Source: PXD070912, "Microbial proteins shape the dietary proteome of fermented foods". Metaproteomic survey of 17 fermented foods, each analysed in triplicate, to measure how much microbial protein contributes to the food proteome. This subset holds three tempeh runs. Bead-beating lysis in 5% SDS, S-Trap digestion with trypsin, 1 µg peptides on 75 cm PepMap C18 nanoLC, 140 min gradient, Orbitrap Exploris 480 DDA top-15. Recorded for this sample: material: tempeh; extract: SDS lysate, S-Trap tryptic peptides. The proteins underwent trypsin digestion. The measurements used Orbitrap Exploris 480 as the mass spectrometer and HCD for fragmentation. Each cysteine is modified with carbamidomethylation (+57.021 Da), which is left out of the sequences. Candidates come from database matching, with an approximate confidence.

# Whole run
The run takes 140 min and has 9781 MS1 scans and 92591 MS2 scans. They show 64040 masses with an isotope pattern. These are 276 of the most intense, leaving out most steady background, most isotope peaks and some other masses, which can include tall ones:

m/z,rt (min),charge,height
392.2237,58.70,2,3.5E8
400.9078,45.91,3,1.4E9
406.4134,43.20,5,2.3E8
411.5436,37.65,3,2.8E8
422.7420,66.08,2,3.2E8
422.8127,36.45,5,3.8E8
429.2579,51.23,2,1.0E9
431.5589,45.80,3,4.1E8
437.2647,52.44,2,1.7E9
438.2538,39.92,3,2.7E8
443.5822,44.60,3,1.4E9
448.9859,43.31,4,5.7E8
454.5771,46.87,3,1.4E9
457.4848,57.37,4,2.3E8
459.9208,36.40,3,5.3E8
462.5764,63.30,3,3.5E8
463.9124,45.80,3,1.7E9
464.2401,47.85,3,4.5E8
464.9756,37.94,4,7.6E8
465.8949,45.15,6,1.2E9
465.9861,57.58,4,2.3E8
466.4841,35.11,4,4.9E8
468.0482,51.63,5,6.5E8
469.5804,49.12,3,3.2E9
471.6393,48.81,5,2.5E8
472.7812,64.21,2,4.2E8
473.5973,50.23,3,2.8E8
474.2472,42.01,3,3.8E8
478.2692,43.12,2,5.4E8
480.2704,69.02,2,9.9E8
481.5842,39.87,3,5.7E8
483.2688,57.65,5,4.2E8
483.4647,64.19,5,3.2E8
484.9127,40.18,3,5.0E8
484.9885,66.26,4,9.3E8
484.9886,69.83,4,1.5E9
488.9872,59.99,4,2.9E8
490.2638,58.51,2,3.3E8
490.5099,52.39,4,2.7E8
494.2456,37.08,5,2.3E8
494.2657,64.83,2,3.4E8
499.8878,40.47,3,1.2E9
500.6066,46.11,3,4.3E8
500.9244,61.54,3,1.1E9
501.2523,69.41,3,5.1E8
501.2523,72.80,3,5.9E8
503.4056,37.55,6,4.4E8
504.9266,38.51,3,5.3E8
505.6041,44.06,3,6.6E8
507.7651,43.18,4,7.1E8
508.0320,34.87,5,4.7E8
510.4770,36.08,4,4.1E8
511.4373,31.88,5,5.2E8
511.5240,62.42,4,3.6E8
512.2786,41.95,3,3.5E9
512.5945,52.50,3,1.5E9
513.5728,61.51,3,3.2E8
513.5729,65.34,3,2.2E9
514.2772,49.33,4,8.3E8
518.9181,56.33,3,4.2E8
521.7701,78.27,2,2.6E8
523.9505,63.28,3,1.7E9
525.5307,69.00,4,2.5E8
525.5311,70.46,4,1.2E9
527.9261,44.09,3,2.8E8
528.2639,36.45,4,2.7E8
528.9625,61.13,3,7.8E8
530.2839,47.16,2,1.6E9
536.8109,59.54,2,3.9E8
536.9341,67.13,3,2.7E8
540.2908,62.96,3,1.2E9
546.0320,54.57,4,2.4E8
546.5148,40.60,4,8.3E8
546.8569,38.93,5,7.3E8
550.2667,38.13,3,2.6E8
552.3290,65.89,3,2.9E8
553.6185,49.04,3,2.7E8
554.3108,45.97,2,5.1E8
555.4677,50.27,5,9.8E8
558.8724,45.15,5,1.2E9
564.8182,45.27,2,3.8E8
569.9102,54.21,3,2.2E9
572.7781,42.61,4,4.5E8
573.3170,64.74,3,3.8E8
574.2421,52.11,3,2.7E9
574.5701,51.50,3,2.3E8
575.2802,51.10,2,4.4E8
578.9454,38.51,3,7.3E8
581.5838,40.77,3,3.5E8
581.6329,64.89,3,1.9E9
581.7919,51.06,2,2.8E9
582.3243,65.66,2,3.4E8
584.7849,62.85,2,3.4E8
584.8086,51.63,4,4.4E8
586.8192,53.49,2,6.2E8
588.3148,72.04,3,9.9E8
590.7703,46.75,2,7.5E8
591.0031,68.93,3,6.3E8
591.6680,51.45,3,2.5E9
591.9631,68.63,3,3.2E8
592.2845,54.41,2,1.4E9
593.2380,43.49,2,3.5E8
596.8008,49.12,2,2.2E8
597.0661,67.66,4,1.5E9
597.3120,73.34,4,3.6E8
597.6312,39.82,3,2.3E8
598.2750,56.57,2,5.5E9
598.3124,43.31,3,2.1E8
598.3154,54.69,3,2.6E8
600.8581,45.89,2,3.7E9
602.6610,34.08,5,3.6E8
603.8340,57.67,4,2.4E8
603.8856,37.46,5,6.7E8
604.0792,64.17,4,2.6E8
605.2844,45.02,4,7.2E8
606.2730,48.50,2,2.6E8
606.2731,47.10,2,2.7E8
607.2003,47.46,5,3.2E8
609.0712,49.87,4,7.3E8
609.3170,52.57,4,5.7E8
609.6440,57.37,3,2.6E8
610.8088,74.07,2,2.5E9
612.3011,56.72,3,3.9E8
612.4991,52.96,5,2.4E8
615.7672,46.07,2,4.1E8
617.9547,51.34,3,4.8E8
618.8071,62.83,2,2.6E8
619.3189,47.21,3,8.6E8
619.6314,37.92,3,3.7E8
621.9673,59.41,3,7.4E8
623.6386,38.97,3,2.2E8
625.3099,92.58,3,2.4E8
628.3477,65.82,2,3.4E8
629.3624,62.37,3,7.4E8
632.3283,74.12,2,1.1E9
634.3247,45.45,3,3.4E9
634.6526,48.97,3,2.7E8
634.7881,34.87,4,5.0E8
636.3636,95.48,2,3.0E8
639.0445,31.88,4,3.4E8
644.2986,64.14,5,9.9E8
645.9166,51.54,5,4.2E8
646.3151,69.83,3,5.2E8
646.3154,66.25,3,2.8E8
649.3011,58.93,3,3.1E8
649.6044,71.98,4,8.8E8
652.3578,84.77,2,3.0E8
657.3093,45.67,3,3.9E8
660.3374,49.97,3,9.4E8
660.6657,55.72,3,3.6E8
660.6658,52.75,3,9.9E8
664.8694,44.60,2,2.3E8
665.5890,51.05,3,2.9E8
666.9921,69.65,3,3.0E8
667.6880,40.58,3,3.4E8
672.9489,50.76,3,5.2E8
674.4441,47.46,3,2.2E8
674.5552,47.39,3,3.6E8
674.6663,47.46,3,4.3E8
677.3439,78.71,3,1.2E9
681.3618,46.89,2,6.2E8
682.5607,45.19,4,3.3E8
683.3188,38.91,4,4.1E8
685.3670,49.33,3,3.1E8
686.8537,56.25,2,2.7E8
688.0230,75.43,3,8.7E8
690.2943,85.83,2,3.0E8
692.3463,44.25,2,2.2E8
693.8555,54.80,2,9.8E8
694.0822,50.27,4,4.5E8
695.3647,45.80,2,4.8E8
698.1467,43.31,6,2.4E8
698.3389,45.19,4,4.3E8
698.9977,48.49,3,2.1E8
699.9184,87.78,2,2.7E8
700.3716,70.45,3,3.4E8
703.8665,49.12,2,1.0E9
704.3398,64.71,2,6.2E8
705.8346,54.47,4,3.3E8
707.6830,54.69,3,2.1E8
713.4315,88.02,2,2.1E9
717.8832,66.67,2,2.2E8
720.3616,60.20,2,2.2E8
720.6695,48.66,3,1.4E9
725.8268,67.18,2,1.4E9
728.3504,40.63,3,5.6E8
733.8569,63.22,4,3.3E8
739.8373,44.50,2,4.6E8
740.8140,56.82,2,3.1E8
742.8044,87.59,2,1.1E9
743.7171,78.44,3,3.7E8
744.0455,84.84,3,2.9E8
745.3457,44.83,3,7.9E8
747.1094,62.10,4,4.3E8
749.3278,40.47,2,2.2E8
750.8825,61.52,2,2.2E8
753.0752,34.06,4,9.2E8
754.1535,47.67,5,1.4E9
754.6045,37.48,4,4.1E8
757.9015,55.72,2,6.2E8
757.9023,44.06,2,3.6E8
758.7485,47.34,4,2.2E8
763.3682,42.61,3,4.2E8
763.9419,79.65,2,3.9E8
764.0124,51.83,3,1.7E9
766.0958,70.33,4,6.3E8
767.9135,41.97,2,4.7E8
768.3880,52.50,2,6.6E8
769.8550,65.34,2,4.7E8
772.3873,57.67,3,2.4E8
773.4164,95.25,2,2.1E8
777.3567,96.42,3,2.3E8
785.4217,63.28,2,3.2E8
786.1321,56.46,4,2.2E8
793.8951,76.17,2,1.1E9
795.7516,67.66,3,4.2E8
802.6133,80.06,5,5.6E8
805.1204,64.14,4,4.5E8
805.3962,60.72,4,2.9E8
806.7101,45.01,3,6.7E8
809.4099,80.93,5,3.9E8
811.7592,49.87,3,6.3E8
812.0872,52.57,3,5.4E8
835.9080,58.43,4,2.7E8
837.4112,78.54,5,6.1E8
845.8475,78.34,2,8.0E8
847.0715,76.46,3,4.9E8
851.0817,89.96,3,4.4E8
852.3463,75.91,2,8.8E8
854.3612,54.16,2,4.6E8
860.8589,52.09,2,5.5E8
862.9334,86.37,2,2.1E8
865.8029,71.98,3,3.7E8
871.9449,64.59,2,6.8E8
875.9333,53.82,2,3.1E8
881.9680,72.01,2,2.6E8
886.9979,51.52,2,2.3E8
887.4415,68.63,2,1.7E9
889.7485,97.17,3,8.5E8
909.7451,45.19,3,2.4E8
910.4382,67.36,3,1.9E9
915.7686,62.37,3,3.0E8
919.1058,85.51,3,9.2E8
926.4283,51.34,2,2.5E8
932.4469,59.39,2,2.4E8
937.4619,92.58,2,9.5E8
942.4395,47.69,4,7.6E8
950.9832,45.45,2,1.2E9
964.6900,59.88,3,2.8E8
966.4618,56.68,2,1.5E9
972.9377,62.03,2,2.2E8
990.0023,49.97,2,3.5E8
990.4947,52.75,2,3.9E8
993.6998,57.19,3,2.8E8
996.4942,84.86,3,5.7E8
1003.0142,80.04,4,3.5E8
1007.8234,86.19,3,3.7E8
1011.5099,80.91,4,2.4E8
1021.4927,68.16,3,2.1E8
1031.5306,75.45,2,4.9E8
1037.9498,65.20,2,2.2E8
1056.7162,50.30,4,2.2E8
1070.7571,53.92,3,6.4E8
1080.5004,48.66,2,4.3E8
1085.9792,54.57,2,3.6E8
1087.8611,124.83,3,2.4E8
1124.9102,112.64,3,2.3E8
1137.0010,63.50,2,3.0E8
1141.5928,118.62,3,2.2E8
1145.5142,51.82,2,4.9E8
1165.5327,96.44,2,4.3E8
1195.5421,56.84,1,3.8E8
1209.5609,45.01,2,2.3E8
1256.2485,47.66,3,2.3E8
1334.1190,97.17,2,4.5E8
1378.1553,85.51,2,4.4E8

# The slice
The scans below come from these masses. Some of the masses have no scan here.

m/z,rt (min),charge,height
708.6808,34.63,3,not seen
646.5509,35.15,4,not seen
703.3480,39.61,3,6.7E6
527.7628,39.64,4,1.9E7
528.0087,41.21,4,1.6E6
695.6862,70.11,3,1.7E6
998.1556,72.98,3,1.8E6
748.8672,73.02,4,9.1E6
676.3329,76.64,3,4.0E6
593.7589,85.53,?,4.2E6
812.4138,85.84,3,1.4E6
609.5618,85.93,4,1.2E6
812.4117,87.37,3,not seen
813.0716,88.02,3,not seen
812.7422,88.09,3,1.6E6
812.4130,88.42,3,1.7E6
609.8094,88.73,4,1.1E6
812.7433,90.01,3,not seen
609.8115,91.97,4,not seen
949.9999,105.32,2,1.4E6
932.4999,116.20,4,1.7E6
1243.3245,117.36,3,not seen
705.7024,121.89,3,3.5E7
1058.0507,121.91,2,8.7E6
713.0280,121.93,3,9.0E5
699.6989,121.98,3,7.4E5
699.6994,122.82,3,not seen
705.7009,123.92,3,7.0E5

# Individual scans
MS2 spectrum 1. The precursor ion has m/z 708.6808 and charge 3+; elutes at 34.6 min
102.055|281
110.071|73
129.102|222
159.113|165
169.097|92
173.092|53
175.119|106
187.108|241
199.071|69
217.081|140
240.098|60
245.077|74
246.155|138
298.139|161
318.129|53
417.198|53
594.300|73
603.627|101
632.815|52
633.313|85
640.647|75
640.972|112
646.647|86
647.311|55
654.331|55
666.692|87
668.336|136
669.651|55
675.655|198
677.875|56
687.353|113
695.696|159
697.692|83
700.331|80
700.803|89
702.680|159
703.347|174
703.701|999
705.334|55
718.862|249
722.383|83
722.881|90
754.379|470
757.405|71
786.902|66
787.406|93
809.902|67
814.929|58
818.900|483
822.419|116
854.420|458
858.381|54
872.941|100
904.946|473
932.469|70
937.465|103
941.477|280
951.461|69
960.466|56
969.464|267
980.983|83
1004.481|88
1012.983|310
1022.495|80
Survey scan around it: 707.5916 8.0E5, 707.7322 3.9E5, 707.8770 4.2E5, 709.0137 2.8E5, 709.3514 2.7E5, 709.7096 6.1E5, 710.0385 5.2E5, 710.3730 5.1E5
Leading candidate: VSETAEATANKAAEM(+15.99)KEATR
Confidence: 0.99
Marked peaks: [(818.90, "y15++"), (904.95, "y17++"), (754.38, "y14++"), (854.42, "y16++"), (1012.98, "y19++"), (102.06, "imm. E"), (969.46, "y18++"), (718.86, "y13++"), (187.11, "b2"), (675.66, "y19+++"), (159.11, "a2"), (298.14, "b3-H2O"), (702.68, "precursor-H2O+++"), (217.08, "internal SE"), (668.34, "y12++"), (822.42, "y16-CH4SO++"), (175.12, "y1"), (937.47, "y18-CH4SO++"), (872.94, "y17-CH4SO++"), (787.41, "y15-CH4SO++ isotope"), (169.10, "b2-H2O"), (722.88, "y14-CH4SO++ isotope"), (1004.48, "y9-H2O"), (646.65, "y18+++"), (980.98, "y19-CH4SO++"), (722.38, "y14-CH4SO++"), (1022.50, "y9"), (951.46, "y8"), (199.07, "internal SE-H2O"), (809.90, "y15-H2O++"), (786.90, "y15-CH4SO++"), (960.47, "y18-H2O++"), (173.09, "internal TA"), (318.13, "internal SET"), (417.20, "b4"), (632.82, "y11++")]

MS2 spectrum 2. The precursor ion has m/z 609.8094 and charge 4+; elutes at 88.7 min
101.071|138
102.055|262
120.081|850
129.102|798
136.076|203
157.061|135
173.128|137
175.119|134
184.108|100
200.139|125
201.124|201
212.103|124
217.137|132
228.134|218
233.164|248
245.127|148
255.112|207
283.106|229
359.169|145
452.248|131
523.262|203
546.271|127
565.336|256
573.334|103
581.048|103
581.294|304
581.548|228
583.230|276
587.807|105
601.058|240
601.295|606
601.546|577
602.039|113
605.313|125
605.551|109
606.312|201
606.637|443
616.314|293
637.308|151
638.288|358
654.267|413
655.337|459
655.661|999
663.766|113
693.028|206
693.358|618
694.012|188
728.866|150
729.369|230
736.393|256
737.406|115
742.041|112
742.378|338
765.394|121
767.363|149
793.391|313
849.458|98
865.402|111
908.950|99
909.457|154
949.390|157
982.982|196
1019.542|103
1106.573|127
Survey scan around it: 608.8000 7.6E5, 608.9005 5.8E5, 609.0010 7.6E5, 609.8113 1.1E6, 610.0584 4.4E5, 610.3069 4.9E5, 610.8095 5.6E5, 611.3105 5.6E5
Leading candidate: NPFLFGSN(+0.98)RFETLFKNQYGR
Confidence: 0.45
Other contenders: NPFLFGSNRFETLFKN(+0.98)QYGR (confidence 0.15)
Positional isomers that this scan does not fully resolve.
Marked peaks (best match): [(655.66, "y16+++"), (120.08, "imm. F"), (693.36, "y17+++"), (606.64, "y15+++"), (742.38, "y18+++"), (581.29, "y19++++"), (102.06, "imm. E"), (581.55, "y19++++ isotope"), (136.08, "imm. Y"), (523.26, "y4"), (982.98, "y16++"), (909.46, "y15++"), (637.31, "y5"), (359.17, "b3"), (101.07, "imm. Q"), (175.12, "y1"), (605.31, "precursor-H2O++++"), (212.10, "b2"), (765.39, "y6"), (605.55, "precursor-NH3++++"), (184.11, "a2")]

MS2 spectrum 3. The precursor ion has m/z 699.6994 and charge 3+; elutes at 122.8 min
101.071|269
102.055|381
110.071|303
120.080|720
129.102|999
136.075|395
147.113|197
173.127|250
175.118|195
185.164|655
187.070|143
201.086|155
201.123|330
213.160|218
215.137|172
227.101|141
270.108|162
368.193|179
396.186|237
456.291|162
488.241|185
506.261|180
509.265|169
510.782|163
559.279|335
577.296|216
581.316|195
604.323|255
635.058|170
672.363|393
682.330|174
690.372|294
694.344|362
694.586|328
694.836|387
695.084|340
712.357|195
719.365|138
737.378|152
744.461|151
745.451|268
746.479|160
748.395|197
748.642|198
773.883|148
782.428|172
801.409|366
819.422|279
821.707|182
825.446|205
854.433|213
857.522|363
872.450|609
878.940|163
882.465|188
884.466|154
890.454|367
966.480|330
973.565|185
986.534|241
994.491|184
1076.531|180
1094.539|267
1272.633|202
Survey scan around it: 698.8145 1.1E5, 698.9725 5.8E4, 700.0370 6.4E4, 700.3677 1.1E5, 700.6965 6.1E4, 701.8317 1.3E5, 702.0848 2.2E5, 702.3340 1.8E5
Leading candidate: QAGGVLDAIGET(-18.01)IAEIAETTR
Confidence: 0.25
Other contenders: QAGGVLDAIGETIAEIAET(-18.01)TR (confidence 0.20); QAGGVLDAIGETIAEIAETT(-18.01)R (confidence 0.20); QAGGVLDAIGETIAEIAE(-18.01)TTR (confidence 0.10)
Positional isomers that this scan does not fully resolve.
Marked peaks (best match): [(872.45, "y8-H2O"), (672.36, "y6-H2O"), (102.06, "imm. E"), (890.45, "y8"), (801.41, "y7-H2O"), (694.34, "b8-H2O"), (559.28, "y5-H2O"), (690.37, "y6"), (819.42, "y7"), (101.07, "a1"), (1094.54, "b12"), (986.53, "y9-NH3"), (396.19, "b5-NH3"), (577.30, "y5"), (825.45, "b9"), (1272.63, "y12"), (175.12, "y1"), (712.36, "b8"), (882.47, "b10"), (488.24, "y4-H2O"), (994.49, "b11-NH3"), (506.26, "y4"), (1076.53, "b12-H2O"), (509.27, "b6-NH3"), (270.11, "internal GET(-18.01)")]

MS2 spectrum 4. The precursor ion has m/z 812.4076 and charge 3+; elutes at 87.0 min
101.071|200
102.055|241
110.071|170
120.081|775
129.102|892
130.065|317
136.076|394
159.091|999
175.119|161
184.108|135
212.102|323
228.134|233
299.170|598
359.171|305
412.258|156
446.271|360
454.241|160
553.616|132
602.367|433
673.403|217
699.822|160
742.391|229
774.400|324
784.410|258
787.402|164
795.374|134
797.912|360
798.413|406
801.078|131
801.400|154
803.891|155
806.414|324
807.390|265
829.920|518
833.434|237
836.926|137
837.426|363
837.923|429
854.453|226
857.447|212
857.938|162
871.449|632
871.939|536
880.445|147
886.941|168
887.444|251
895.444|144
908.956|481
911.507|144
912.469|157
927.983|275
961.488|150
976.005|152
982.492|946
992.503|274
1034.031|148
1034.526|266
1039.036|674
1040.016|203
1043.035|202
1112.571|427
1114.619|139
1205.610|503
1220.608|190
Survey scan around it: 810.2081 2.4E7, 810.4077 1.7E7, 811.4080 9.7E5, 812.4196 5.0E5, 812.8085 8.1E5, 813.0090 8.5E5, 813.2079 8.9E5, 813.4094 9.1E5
Leading candidate: NPFLFGSNRFETLFKNQYGR
Confidence: 0.90
Marked peaks: [(982.49, "y16++"), (120.08, "imm. F"), (1039.04, "y17++"), (871.94, "y14-NH3++"), (908.96, "y15++"), (1112.57, "y18++"), (136.08, "imm. Y"), (806.41, "precursor-H2O+++"), (774.40, "y19+++"), (212.10, "b2"), (359.17, "b3"), (102.06, "imm. E"), (101.07, "imm. Q"), (175.12, "y1"), (454.24, "b4-H2O"), (912.47, "y7"), (880.45, "y14++"), (895.44, "y7-NH3"), (836.93, "y13++"), (184.11, "a2")]

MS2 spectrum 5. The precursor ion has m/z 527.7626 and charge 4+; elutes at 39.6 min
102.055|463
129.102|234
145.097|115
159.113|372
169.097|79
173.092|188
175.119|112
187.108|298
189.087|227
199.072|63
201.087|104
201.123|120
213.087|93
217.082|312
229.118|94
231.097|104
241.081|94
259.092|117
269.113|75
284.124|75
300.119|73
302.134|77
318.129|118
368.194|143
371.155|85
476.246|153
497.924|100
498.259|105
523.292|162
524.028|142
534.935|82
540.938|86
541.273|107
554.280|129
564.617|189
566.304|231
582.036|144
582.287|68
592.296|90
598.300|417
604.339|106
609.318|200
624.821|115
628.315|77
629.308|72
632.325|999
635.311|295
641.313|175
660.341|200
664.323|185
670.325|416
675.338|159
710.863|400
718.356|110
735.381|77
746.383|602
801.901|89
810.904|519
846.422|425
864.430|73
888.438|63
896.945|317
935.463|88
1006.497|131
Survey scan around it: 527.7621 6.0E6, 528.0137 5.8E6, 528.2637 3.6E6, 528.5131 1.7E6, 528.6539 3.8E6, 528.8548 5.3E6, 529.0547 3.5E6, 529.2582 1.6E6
Compared with scan 1, the neutral mass is about 16.00 Da lighter. Recurring here: scan 1's b2 and y1. Shifted by that mass, divided by the ion's charge: scan 1's y8 to 935.46, y9 to 1006.50, y11++ to 624.82, y12++ to 660.34, y13++ to 710.86.
Leading candidate: VSETAEATANKAAEMKEATR
Confidence: 0.99
Marked peaks: [(746.38, "y14++"), (810.90, "y15++"), (102.06, "imm. E"), (846.42, "y16++"), (598.30, "y17+++"), (670.33, "y19+++"), (710.86, "y13++"), (159.11, "a2"), (896.95, "y17++"), (217.08, "internal SE"), (187.11, "b2"), (189.09, "internal SE-CO"), (660.34, "y12++"), (564.62, "y16+++"), (173.09, "internal TA"), (641.31, "y18+++"), (476.25, "y4"), (368.19, "y6++"), (1006.50, "y9"), (318.13, "internal SET"), (624.82, "y11++"), (145.10, "internal TA-CO"), (175.12, "y1"), (718.36, "y6-NH3"), (541.27, "y15+++ isotope"), (604.34, "y5"), (498.26, "y14+++ isotope"), (201.09, "internal AE"), (231.10, "internal ET"), (497.92, "y14+++"), (213.09, "internal ET-H2O"), (801.90, "y15-H2O++"), (935.46, "y8"), (540.94, "y15+++"), (169.10, "b2-H2O"), (735.38, "y6"), (302.13, "internal ETA"), (284.12, "internal ETA-H2O"), (300.12, "internal SET-H2O"), (864.43, "y7"), (888.44, "y17-NH3++"), (199.07, "internal SE-H2O")]

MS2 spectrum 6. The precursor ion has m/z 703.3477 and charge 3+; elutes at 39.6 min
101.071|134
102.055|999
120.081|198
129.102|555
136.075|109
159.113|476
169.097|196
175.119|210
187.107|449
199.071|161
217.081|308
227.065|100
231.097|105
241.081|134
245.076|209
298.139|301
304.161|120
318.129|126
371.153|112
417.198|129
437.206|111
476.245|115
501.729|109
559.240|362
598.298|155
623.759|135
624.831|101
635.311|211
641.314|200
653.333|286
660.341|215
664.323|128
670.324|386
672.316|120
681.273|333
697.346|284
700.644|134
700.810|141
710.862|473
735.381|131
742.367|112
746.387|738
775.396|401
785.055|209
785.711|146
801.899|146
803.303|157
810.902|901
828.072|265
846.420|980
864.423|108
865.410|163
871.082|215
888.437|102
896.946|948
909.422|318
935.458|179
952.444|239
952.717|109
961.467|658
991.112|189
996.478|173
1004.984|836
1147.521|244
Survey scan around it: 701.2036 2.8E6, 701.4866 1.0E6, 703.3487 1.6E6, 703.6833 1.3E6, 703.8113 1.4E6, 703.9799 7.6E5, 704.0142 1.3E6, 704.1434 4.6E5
Same neutral mass as scan 5, in a different charge state and at about the same time. Shared peaks include scan 5's y13++, y14++, y15++, y16++, y17++, y17+++, y18+++ and y19+++.
Leading candidate: VSETAEATANKAAEMKEATR
Confidence: 0.99
Marked peaks: [(102.06, "imm. E"), (846.42, "y16++"), (896.95, "y17++"), (810.90, "y15++"), (1004.98, "y19++"), (746.39, "y14++"), (961.47, "y18++"), (159.11, "a2"), (710.86, "y13++"), (187.11, "b2"), (670.32, "y19+++"), (217.08, "internal SE"), (298.14, "b3-H2O"), (697.35, "precursor-H2O+++"), (660.34, "y12++"), (175.12, "y1"), (641.31, "y18+++"), (169.10, "b2-H2O"), (935.46, "y8"), (996.48, "y19-NH3++"), (199.07, "internal SE-H2O"), (598.30, "y17+++"), (801.90, "y15-H2O++"), (735.38, "y6"), (417.20, "b4"), (318.13, "internal SET"), (476.25, "y4"), (864.42, "y7"), (231.10, "internal ET"), (888.44, "y17-NH3++")]

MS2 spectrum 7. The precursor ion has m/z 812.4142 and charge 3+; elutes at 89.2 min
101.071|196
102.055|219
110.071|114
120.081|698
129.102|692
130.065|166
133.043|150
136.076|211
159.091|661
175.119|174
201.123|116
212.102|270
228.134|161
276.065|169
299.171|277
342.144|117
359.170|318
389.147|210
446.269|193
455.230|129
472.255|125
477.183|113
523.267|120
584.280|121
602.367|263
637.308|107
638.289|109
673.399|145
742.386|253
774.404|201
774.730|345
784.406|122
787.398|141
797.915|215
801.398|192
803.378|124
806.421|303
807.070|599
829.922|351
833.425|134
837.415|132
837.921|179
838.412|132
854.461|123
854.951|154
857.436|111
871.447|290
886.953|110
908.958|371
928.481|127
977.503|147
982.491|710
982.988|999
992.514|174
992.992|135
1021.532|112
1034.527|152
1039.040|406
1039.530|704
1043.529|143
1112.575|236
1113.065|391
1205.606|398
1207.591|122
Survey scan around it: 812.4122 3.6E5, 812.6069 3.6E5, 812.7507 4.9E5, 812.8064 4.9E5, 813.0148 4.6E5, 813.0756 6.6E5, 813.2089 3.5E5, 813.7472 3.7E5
Same precursor as scan 4, but 2 min later. Shared peaks include that scan's b2, b3, y1, y15++, y16++, y17++, y18++ and y19+++.
Leading candidate: NPFLFGSNRFETLFKNQYGR
Confidence: 0.90
Marked peaks: [(982.99, "y16++ isotope"), (982.49, "y16++"), (120.08, "imm. F"), (1039.04, "y17++"), (908.96, "y15++"), (359.17, "b3"), (806.42, "precursor-H2O+++"), (871.45, "y14-H2O++"), (212.10, "b2"), (1112.58, "y18++"), (102.06, "imm. E"), (136.08, "imm. Y"), (774.40, "y19+++"), (101.07, "imm. Q"), (175.12, "y1"), (455.23, "b4-NH3"), (472.26, "b4"), (523.27, "y4"), (342.14, "b3-NH3"), (637.31, "y5")]

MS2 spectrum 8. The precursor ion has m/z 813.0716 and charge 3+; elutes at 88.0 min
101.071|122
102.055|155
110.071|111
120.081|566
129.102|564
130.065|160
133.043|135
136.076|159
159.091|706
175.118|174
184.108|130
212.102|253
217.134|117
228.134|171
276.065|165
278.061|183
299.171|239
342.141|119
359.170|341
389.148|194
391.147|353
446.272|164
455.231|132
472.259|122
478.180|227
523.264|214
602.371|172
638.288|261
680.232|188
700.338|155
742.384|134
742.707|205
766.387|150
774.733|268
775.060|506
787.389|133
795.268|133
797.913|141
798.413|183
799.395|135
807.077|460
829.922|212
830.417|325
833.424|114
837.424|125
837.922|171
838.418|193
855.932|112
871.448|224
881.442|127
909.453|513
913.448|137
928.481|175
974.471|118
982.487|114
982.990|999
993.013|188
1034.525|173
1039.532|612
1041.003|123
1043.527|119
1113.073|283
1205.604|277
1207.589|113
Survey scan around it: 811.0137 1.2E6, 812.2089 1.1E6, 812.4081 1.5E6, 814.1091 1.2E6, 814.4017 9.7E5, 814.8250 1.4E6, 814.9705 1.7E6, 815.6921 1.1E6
Leading candidate: NPFLFGSNRFETLFKN(+0.98)QYGR with an M+1 precursor
Confidence: 0.90
Marked peaks: [(982.99, "y16++"), (1039.53, "y17++"), (120.08, "imm. F"), (909.45, "y15++"), (775.06, "y19+++ isotope"), (807.08, "precursor-NH3+++"), (359.17, "b3"), (1113.07, "y18++"), (774.73, "y19+++"), (638.29, "y5"), (212.10, "b2"), (523.26, "y4"), (838.42, "y13++ 2nd isotope"), (175.12, "y1"), (837.92, "y13++ isotope"), (136.08, "imm. Y"), (102.06, "imm. E"), (766.39, "y6"), (913.45, "y7"), (742.38, "y18+++"), (455.23, "b4-NH3"), (184.11, "a2"), (837.42, "y13++"), (472.26, "b4"), (101.07, "imm. Q"), (342.14, "b3-NH3"), (974.47, "y16-NH3++")]

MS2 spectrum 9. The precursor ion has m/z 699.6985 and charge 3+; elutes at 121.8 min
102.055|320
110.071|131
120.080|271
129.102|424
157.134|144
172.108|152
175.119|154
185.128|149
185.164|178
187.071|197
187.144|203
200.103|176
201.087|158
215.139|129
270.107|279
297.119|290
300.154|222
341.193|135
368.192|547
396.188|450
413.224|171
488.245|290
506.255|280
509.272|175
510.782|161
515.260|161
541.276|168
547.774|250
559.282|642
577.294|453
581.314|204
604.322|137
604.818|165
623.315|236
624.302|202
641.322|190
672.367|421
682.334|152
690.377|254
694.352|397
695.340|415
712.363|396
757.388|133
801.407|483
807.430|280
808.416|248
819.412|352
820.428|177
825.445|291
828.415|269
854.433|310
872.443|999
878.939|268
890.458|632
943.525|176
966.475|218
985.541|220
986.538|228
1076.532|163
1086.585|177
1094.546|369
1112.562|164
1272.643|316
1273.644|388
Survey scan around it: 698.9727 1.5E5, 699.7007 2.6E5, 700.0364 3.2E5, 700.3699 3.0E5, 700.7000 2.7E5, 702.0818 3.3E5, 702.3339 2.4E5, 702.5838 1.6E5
Leading candidate: unidentified

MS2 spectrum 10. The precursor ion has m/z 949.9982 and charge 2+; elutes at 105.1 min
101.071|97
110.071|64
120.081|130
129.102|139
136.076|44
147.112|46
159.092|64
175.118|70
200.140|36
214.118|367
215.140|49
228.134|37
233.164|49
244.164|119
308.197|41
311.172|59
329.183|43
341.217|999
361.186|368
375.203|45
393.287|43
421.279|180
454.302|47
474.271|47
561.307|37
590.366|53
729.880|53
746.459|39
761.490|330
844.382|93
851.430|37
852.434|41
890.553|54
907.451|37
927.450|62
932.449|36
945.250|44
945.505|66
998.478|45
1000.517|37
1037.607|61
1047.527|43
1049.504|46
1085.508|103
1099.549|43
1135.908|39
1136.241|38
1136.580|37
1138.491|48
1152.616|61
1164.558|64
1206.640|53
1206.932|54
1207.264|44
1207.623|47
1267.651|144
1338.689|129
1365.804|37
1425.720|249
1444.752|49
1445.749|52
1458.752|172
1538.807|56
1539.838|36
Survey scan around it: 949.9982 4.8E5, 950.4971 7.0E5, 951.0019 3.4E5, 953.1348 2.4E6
Leading candidate: VNFLSADDFEPPLIPPK
Confidence: 0.99
Marked peaks: [(341.22, "y3"), (361.19, "b3"), (214.12, "b2"), (761.49, "y7"), (1425.72, "y13"), (421.28, "internal PPLI"), (1267.65, "y11"), (129.10, "y1-H2O"), (120.08, "imm. F"), (1338.69, "y12"), (244.16, "y2"), (844.38, "b8-H2O"), (1152.62, "y10"), (1037.61, "y9"), (1538.81, "y14"), (1138.49, "b10"), (474.27, "b4"), (454.30, "y4"), (147.11, "y1"), (375.20, "internal NFL"), (308.20, "internal PPL"), (561.31, "b5")]

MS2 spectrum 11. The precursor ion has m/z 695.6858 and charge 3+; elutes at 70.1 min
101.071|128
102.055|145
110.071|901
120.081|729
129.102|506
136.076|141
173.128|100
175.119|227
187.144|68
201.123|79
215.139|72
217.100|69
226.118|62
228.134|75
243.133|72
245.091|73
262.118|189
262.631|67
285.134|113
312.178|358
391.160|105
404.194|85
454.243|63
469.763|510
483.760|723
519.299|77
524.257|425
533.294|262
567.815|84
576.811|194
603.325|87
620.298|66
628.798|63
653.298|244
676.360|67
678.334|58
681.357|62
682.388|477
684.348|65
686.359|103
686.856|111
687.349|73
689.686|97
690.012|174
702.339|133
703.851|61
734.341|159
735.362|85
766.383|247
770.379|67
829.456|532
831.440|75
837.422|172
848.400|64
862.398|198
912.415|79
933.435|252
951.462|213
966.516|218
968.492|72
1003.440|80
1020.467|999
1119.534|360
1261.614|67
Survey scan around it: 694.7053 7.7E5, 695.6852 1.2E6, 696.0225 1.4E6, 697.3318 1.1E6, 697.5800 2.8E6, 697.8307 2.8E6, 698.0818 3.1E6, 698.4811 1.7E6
Leading candidate: SLLRPDFHVSAQNCWVR
Confidence: 0.99
Marked peaks: [(1020.47, "y8"), (110.07, "imm. H"), (120.08, "imm. F"), (483.76, "b8++"), (829.46, "b7"), (682.39, "b6"), (1119.53, "y9"), (533.29, "b9++"), (933.44, "y7"), (175.12, "y1"), (966.52, "b8"), (862.40, "y6"), (576.81, "b10++"), (690.01, "precursor-NH3+++"), (734.34, "y5"), (702.34, "y11++"), (101.07, "imm. Q"), (285.13, "internal FH"), (173.13, "a2"), (689.69, "precursor-H2O+++"), (603.33, "b11-H2O++"), (1003.44, "y8-NH3"), (201.12, "b2"), (676.36, "b12++"), (620.30, "y4"), (628.80, "y10++")]

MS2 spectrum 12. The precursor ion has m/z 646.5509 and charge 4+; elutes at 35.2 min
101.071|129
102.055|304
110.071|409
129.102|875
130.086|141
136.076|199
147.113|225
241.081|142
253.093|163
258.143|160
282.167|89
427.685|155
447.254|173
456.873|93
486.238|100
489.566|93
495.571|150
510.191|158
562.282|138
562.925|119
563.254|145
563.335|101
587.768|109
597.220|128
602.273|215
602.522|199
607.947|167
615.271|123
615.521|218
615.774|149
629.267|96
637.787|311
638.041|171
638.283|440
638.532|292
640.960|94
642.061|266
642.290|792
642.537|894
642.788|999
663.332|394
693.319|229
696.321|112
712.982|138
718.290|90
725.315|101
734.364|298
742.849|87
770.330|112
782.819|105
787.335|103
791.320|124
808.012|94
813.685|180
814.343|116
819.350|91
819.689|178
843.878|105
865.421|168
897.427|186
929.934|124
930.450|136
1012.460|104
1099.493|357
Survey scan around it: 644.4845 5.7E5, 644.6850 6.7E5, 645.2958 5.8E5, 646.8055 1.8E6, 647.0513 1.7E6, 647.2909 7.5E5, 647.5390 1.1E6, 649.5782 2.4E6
Leading candidate: HDQESKESTTNKVSDYATDTAQK
Confidence: 0.99
Marked peaks: [(642.79, "precursor-NH3++++ 2nd isotope"), (642.54, "precursor-NH3++++ isotope"), (129.10, "y1-H2O"), (642.29, "precursor-NH3++++"), (110.07, "imm. H"), (663.33, "y6"), (1099.49, "y10"), (102.06, "imm. E"), (734.36, "y7"), (642.06, "precursor-H2O++++"), (693.32, "b12++"), (147.11, "y1"), (136.08, "imm. Y"), (897.43, "y8"), (447.25, "y4"), (865.42, "y16++"), (253.09, "b2"), (258.14, "y2-NH3"), (510.19, "b4"), (427.69, "b7++"), (495.57, "b13+++"), (563.25, "b10-H2O++"), (130.09, "y1-NH3"), (562.28, "y5"), (712.98, "b19+++"), (101.07, "imm. Q"), (597.22, "b5"), (929.93, "y17++"), (562.93, "b15+++"), (770.33, "b21+++"), (843.88, "b15++"), (1012.46, "y9"), (725.32, "b6"), (629.27, "b11++"), (640.96, "b17+++"), (742.85, "b13++")]

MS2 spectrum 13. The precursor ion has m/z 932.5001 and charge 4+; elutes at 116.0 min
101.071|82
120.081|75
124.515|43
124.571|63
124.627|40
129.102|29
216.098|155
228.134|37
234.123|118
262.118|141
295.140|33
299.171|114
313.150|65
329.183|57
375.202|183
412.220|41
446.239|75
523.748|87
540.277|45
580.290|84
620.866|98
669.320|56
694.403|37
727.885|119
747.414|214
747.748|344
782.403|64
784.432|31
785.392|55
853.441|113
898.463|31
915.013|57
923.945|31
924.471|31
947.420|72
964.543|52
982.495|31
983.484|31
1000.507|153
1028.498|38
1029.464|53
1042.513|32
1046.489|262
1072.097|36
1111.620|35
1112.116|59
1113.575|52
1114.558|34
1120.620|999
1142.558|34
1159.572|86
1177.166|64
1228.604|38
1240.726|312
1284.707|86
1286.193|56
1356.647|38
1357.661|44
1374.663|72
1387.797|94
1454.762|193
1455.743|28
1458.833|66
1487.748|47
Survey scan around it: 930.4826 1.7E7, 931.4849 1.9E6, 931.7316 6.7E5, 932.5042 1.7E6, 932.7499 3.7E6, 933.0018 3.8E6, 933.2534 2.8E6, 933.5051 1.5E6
Leading candidate: NFLAGSQDNVISQIPSQVQELAFPGSAQAVEKLLK
Confidence: 0.90
Marked peaks: [(1120.62, "y21++"), (747.75, "y21+++ isotope"), (1240.73, "y12"), (1046.49, "b10"), (747.41, "y21+++"), (375.20, "b3"), (216.10, "internal SQ"), (262.12, "b2"), (234.12, "a2"), (299.17, "internal QAV"), (620.87, "y12++"), (1387.80, "y13"), (1284.71, "y24++"), (1159.57, "b11"), (101.07, "imm. Q"), (120.08, "imm. F"), (446.24, "b4"), (947.42, "b9"), (1374.66, "b13"), (1458.83, "y14"), (313.15, "internal PSQ"), (1177.17, "y22++"), (1112.12, "y21-NH3++"), (915.01, "y17++"), (329.18, "internal ISQ"), (669.32, "internal PSQVQE"), (1029.46, "b10-NH3"), (964.54, "y18++"), (1487.75, "b14"), (540.28, "internal PSQVQ"), (1357.66, "b13-H2O isotope"), (412.22, "internal PSQV"), (1228.60, "b12-H2O"), (1356.65, "b13-H2O"), (228.13, "internal QV"), (694.40, "y13++"), (1072.10, "y20++"), (1111.62, "y21-H2O++"), (1142.56, "b11-NH3"), (295.14, "internal PSQ-H2O"), (129.10, "y1-H2O")]

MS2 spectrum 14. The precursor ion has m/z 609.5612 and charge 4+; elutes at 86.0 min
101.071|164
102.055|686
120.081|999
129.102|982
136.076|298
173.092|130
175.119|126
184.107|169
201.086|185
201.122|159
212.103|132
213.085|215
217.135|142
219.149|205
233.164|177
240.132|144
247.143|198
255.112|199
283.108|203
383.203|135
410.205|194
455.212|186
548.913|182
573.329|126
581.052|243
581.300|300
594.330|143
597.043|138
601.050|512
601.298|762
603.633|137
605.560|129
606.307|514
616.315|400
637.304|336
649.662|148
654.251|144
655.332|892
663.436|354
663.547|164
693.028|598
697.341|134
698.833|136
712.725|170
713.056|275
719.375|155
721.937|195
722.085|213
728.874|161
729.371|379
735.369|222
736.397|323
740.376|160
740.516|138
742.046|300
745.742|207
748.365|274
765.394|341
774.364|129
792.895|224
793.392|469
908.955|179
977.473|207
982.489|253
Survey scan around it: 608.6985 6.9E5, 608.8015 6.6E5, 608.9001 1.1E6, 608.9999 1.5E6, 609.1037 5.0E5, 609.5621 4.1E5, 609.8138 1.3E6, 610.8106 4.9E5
The same neutral mass as scan 7, at another charge, but 3 min earlier. Shared peaks include that scan's b2, y1, y5, y15++ and y16++.
Leading candidate: NPFLFGSNRFETLFKNQYGR
Confidence: 0.90
Marked peaks: [(120.08, "imm. F"), (102.06, "imm. E"), (693.03, "y17+++"), (606.31, "y15+++"), (765.39, "y6"), (637.30, "y5"), (742.05, "y18+++"), (581.30, "y19++++ isotope"), (136.08, "imm. Y"), (982.49, "y16++"), (581.05, "y19++++"), (735.37, "b18+++"), (908.96, "y15++"), (184.11, "a2"), (101.07, "imm. Q"), (383.20, "y6++"), (212.10, "b2"), (175.12, "y1")]

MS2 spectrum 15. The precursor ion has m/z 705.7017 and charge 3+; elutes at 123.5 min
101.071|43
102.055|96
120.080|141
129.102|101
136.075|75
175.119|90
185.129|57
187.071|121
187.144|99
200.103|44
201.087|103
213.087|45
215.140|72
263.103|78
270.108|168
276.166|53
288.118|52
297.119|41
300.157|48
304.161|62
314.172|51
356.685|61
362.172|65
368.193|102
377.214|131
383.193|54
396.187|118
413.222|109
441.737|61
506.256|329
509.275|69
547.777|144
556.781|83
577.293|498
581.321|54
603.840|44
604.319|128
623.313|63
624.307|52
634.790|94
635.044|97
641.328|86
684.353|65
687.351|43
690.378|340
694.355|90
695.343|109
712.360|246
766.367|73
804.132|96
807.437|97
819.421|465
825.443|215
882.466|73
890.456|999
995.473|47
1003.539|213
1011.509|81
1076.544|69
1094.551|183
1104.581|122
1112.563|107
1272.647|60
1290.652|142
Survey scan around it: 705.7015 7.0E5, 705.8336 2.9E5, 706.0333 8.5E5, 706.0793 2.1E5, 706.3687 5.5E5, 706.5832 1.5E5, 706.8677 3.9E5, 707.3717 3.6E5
Leading candidate: QAGGVLDAIGETIAEIAETTR
Confidence: 0.99
Marked peaks: [(890.46, "y8"), (577.29, "y5"), (819.42, "y7"), (690.38, "y6"), (506.26, "y4"), (712.36, "b8"), (825.44, "b9"), (1003.54, "y9"), (1094.55, "b12-H2O"), (270.11, "internal GET-H2O"), (1290.65, "y12"), (377.21, "y3"), (1104.58, "y10"), (187.07, "internal DA"), (396.19, "b5-NH3"), (695.34, "b8-NH3"), (1112.56, "b12"), (201.09, "internal AE"), (187.14, "internal TI-CO"), (807.44, "b9-H2O"), (102.06, "imm. E"), (175.12, "y1"), (694.36, "b8-H2O"), (641.33, "b7"), (1011.51, "b11"), (882.47, "b10"), (215.14, "internal TI"), (509.28, "b6-NH3"), (623.31, "b7-H2O"), (1272.65, "y12-H2O"), (185.13, "internal AI"), (276.17, "y2"), (288.12, "internal GET"), (314.17, "internal IAE"), (300.16, "internal LDA"), (200.10, "b2"), (101.07, "a1"), (297.12, "b4-NH3")]

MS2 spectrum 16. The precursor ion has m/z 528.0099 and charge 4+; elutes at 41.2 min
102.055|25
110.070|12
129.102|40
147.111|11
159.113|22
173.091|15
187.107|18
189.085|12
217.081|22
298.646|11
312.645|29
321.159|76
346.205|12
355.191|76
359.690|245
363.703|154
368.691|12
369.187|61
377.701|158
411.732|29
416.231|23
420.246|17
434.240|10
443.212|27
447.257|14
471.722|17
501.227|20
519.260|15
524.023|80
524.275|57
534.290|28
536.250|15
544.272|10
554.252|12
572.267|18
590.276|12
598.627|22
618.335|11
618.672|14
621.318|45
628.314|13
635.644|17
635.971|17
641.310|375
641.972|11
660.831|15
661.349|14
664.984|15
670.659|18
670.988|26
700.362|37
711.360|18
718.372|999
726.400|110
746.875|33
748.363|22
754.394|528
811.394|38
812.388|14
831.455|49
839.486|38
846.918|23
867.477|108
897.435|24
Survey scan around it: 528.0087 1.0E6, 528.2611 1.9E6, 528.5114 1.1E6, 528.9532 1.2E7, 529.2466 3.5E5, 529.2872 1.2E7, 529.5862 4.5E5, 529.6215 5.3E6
Compared with scan 5, this peptide measures about 0.99 Da heavier. Shared peaks include scan 5's b2. Moved by the same mass, divided by the ion's charge: scan 5's y12++ to 660.83, y13++ to 711.36, y14++ to 746.88, y15++ to 811.39, y16++ to 846.92.
Leading candidate: VSETAEATAN(+0.98)KAAEMKEATR
Confidence: 0.55
Marked peaks: [(811.39, "y15++"), (746.88, "y14++"), (670.99, "y19+++ isotope"), (102.06, "imm. E"), (897.44, "y17++"), (846.92, "y16++"), (598.63, "y17+++"), (159.11, "a2"), (187.11, "b2"), (670.66, "y19+++"), (711.36, "y13++"), (660.83, "y12++")]

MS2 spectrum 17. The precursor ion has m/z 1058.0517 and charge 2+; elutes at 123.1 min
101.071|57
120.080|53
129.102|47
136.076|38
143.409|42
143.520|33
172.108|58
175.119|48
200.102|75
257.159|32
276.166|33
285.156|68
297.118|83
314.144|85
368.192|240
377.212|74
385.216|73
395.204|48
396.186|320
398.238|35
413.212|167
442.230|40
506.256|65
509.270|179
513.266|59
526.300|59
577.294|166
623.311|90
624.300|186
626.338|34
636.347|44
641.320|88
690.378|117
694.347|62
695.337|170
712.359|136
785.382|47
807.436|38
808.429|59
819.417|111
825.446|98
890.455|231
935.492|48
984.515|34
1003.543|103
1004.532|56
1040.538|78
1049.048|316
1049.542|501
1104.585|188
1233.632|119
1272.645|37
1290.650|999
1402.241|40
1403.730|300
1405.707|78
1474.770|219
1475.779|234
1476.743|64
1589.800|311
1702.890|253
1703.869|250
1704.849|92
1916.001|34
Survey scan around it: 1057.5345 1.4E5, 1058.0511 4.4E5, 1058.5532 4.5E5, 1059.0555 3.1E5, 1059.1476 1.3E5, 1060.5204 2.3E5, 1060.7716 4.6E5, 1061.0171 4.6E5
Same neutral mass as scan 15, in a different charge state and at about the same time. Recurring here: that scan's y4, y5, y6, y7, y8, y9, y10 and y12.
Leading candidate: QAGGVLDAIGETIAEIAETTR
Confidence: 0.99
Marked peaks: [(1290.65, "y12"), (1049.54, "precursor-NH3++"), (396.19, "b5-NH3"), (1049.05, "precursor-H2O++"), (1589.80, "y15"), (1403.73, "y13"), (1702.89, "y16"), (1475.78, "y14 isotope"), (890.46, "y8"), (1474.77, "y14"), (1104.59, "y10"), (624.30, "b7-NH3"), (509.27, "b6-NH3"), (695.34, "b8-NH3"), (413.21, "b5"), (577.29, "y5"), (712.36, "b8"), (1233.63, "y11"), (690.38, "y6"), (819.42, "y7"), (1003.54, "y9"), (825.45, "b9"), (623.31, "b7-H2O"), (641.32, "b7"), (314.14, "b4"), (297.12, "b4-NH3"), (200.10, "b2"), (377.21, "y3"), (385.22, "a5"), (285.16, "internal AGGV"), (506.26, "y4"), (694.35, "b8-H2O"), (526.30, "b6"), (808.43, "b9-NH3"), (172.11, "a2"), (101.07, "a1"), (175.12, "y1"), (395.20, "b5-H2O"), (807.44, "b9-H2O"), (1272.65, "y12-H2O"), (1916.00, "y19"), (276.17, "y2")]

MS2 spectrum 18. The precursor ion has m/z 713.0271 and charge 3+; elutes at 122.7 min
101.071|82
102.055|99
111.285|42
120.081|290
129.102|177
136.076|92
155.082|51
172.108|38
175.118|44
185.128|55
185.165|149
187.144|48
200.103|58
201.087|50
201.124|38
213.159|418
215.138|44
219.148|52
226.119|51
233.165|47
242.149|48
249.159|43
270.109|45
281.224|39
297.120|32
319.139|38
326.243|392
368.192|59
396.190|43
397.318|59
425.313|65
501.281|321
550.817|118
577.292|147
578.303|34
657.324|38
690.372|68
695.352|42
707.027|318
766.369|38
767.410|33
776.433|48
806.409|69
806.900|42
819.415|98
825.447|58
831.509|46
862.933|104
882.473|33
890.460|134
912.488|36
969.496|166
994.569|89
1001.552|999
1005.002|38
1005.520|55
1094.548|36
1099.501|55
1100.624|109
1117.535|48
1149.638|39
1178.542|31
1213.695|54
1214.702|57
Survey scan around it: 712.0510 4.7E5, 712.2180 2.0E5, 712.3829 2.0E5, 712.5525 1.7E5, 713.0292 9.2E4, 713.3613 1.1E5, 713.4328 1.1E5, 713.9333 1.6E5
Relative to scan 17, this peptide measures about 21.97 Da heavier. The peaks in common include scan 17's b2, b9, y1, y5, y6, y7 and y8.
Leading candidate: QAGGVLDAIGETIAEIAETTR with a sodium ion in place of a proton (+21.982 Da); the site is not settled
Confidence: 0.90
Marked peaks: [(707.03, "precursor-H2O+++"), (969.50, "y19++"), (577.29, "y5"), (890.46, "y8"), (862.93, "y16++"), (102.06, "imm. E"), (819.42, "y7"), (101.07, "a1"), (806.41, "y15++"), (690.37, "y6"), (825.45, "b9"), (200.10, "b2"), (242.15, "internal AIG"), (1117.54, "b12-NH3"), (175.12, "y1"), (396.19, "b5-NH3"), (1005.00, "y20++"), (172.11, "a2"), (912.49, "y17++"), (882.47, "b10"), (297.12, "b4-NH3")]

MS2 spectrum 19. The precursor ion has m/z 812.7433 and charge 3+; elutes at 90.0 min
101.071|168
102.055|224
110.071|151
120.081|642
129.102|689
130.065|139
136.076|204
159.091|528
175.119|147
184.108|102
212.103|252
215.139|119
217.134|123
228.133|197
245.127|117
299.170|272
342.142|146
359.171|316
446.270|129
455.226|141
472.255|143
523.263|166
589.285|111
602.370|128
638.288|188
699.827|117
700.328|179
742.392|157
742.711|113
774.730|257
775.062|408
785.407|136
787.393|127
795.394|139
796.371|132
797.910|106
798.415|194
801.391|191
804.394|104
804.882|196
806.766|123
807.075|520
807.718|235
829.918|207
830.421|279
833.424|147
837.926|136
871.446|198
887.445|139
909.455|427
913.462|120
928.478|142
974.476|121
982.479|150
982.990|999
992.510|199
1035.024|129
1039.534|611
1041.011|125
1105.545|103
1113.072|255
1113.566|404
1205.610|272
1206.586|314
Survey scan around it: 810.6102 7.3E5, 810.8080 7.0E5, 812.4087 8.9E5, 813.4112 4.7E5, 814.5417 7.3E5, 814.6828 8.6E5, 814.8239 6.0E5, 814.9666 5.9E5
Compared with scan 7, the neutral mass is about 0.99 Da heavier. Recurring here: that scan's b2, b3, b4, y1 and y4. Shifted by that mass, divided by the ion's charge: that scan's y5 to 638.29, y15++ to 909.46, y16++ to 982.99, y17++ to 1039.53, y18++ to 1113.07.
Leading candidate: NPFLFGSNRFETLFKN(+0.98)QYGR
Confidence: 0.90
Marked peaks: [(982.99, "y16++"), (120.08, "imm. F"), (1039.53, "y17++"), (807.08, "precursor-NH3+++"), (909.46, "y15++"), (775.06, "y19+++ isotope"), (1113.57, "y18++ isotope"), (359.17, "b3"), (774.73, "y19+++"), (1113.07, "y18++"), (212.10, "b2"), (102.06, "imm. E"), (136.08, "imm. Y"), (638.29, "y5"), (101.07, "imm. Q"), (523.26, "y4"), (175.12, "y1"), (342.14, "b3-NH3"), (472.26, "b4"), (455.23, "b4-NH3"), (974.48, "y16-NH3++"), (913.46, "y7"), (184.11, "a2")]

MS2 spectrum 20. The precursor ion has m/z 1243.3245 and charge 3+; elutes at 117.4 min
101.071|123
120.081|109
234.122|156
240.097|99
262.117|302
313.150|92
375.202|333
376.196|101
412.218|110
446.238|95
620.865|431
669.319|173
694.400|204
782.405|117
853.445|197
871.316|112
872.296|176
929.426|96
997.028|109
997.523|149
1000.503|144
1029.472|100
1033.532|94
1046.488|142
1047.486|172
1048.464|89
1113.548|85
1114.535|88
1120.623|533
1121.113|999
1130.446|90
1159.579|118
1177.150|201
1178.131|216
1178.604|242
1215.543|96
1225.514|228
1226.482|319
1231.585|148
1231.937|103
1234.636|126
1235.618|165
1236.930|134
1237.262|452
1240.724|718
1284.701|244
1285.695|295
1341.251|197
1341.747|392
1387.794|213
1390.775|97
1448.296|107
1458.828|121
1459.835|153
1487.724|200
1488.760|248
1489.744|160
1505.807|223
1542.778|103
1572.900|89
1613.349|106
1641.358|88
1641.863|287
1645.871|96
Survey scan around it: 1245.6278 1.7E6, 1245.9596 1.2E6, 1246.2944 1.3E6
Relative to scan 13, the neutral mass is about 0.98 Da heavier. Recurring here: that scan's y12, y12++, y13, y13++, y14, y21++, y22++ and y24++.
Leading candidate: NFLAGSQDN(+0.98)VISQIPSQVQELAFPGSAQAVEKLLK
Confidence: 0.60
Other contenders: NFLAGSQDNVISQ(+0.98)IPSQVQELAFPGSAQAVEKLLK (confidence 0.10); NFLAGSQDNVISQIPSQVQELAFPGSAQAVEKLLK with an M+1 precursor (confidence 0.05)
Marked peaks (best match): [(1240.72, "y12"), (1120.62, "y21++"), (620.87, "y12++"), (1341.75, "y25++ isotope"), (375.20, "b3"), (262.12, "b2"), (1641.86, "y31++"), (1284.70, "y24++"), (1505.81, "y28++"), (1387.79, "y13"), (694.40, "y13++"), (1177.15, "y22++"), (1341.25, "y25++"), (669.32, "internal PSQVQE"), (234.12, "a2"), (1459.84, "y14 isotope"), (101.07, "imm. Q"), (1458.83, "y14"), (412.22, "internal PSQV"), (120.08, "imm. F"), (1448.30, "y27++"), (1613.35, "y30++"), (1029.47, "b10-H2O"), (1390.78, "y26++"), (446.24, "b4"), (313.15, "internal PSQ")]

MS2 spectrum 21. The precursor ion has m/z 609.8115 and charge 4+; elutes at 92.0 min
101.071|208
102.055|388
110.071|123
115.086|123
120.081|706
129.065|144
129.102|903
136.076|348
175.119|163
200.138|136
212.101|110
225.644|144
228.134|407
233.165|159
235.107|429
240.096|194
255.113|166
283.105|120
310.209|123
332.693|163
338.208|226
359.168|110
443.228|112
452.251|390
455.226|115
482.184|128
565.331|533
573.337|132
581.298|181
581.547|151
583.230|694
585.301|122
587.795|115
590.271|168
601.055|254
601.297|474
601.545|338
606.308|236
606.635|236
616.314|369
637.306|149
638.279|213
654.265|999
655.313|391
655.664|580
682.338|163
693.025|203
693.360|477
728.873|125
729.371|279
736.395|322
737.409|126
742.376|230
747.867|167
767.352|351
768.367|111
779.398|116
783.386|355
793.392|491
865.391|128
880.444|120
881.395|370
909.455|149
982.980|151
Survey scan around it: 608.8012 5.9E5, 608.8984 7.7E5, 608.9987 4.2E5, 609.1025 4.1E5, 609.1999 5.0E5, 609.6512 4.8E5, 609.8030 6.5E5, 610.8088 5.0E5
Leading candidate: NPFLFGSNRFETLFKNQYGR with an M+1 precursor
Confidence: 0.45
Other contenders: NPFLFGSN(+0.98)RFETLFKNQYGR (confidence 0.10); NPFLFGSNRFETLFKN(+0.98)QYGR (confidence 0.05)
Either deamidation, or the instrument picked a heavier isotope.
Marked peaks (best match): [(120.08, "imm. F"), (693.36, "y11-NH3++"), (655.31, "b11++"), (102.06, "imm. E"), (136.08, "imm. Y"), (606.31, "y15+++"), (101.07, "imm. Q"), (693.03, "y17+++"), (175.12, "y1"), (637.31, "y5"), (880.44, "y14++"), (455.23, "b4-NH3"), (212.10, "b2"), (359.17, "b3")]

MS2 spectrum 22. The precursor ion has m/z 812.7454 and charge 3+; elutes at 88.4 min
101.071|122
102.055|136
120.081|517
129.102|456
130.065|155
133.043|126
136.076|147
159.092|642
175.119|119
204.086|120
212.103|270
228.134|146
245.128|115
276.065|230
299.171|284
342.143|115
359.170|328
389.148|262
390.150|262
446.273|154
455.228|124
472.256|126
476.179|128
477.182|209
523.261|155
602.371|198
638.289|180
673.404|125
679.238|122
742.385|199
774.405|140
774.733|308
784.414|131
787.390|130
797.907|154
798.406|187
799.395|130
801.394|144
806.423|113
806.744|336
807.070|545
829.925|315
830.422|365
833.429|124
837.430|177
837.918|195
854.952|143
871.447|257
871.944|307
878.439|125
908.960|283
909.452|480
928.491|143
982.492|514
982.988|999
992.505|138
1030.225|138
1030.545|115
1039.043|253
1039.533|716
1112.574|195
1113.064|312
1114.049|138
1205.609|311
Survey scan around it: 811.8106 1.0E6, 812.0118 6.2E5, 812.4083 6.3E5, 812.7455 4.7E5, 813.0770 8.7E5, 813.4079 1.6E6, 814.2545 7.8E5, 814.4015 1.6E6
The same precursor as scan 19, but 2 min earlier. Shared peaks include scan 19's y1, y4, y5, y15++, y16++, y17++, y18++ and y19+++.
Leading candidate: NPFLFGSNRFETLFKN(+0.98)QYGR
Confidence: 0.85
Marked peaks: [(982.99, "y16++"), (1039.53, "y17++"), (807.07, "precursor-NH3+++"), (120.08, "imm. F"), (909.45, "y15++"), (806.74, "precursor-H2O+++"), (359.17, "b3"), (1113.06, "y18++"), (774.73, "y19+++"), (871.94, "y14-H2O++"), (212.10, "b2"), (638.29, "y5"), (837.43, "y13++"), (523.26, "y4"), (136.08, "imm. Y"), (102.06, "imm. E"), (472.26, "b4"), (455.23, "b4-NH3"), (101.07, "imm. Q"), (175.12, "y1"), (342.14, "b3-NH3")]

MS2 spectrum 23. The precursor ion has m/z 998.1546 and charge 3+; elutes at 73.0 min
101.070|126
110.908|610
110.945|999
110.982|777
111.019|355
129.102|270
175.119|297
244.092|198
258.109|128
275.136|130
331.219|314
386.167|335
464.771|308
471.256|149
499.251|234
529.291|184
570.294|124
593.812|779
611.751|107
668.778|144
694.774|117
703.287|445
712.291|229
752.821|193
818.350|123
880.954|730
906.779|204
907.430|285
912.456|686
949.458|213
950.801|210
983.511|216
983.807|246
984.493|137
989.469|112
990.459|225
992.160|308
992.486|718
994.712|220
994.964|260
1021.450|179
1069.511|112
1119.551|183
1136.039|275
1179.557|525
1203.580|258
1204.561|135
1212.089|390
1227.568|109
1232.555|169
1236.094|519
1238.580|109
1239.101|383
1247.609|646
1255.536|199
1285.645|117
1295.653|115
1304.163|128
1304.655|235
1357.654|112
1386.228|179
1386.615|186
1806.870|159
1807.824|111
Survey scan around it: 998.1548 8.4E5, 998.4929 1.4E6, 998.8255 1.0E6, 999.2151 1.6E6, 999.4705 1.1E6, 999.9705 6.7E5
Leading candidate: AADQIAGQTFNDVGRFDEEGVVNVERR
Confidence: 0.90
Marked peaks: [(593.81, "y10++"), (880.95, "y15++"), (992.49, "precursor-NH3+++"), (912.46, "y24+++"), (1247.61, "y22++"), (1212.09, "y21++"), (1239.10, "y22-NH3++"), (386.17, "b4"), (331.22, "y2"), (464.77, "y8++"), (992.16, "precursor-H2O+++"), (175.12, "y1"), (1203.58, "y21-NH3++"), (499.25, "b5"), (950.80, "y25+++"), (529.29, "y9++"), (1119.55, "y19++"), (1232.56, "b12"), (471.26, "a5"), (1204.56, "a12"), (258.11, "b3"), (101.07, "imm. Q"), (570.29, "b6")]

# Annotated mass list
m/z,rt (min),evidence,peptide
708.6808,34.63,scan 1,VSETAEATANKAAEM(+15.99)KEATR
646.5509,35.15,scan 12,HDQESKESTTNKVSDYATDTAQK
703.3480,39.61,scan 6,VSETAEATANKAAEMKEATR
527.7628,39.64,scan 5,VSETAEATANKAAEMKEATR
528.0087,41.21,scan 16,VSETAEATAN(+0.98)KAAEMKEATR (uncertain)
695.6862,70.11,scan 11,SLLRPDFHVSAQNCWVR
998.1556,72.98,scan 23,AADQIAGQTFNDVGRFDEEGVVNVERR
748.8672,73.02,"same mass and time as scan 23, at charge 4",AADQIAGQTFNDVGRFDEEGVVNVERR
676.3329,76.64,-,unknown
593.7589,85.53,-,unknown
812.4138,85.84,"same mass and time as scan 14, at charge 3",NPFLFGSNRFETLFKNQYGR
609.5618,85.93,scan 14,NPFLFGSNRFETLFKNQYGR
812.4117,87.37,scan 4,NPFLFGSNRFETLFKNQYGR
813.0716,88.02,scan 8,NPFLFGSNRFETLFKN(+0.98)QYGR with an M+1 precursor
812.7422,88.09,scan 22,NPFLFGSNRFETLFKN(+0.98)QYGR
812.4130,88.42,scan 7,NPFLFGSNRFETLFKNQYGR
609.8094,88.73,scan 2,NPFLFGSN(+0.98)RFETLFKNQYGR (only a guess)
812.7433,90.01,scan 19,NPFLFGSNRFETLFKN(+0.98)QYGR
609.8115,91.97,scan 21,NPFLFGSNRFETLFKNQYGR with an M+1 precursor (only a guess)
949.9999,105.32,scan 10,VNFLSADDFEPPLIPPK
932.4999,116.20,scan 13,NFLAGSQDNVISQIPSQVQELAFPGSAQAVEKLLK
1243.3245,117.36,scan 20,NFLAGSQDN(+0.98)VISQIPSQVQELAFPGSAQAVEKLLK (uncertain)
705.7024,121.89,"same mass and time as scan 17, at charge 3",QAGGVLDAIGETIAEIAETTR
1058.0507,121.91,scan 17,QAGGVLDAIGETIAEIAETTR
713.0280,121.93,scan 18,"QAGGVLDAIGETIAEIAETTR, carrying a sodium ion in place of a proton (+21.982 Da) at an undetermined site"
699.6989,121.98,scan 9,unknown
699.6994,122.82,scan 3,QAGGVLDAIGET(-18.01)IAEIAETTR (only a guess)
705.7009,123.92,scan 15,QAGGVLDAIGETIAEIAETTR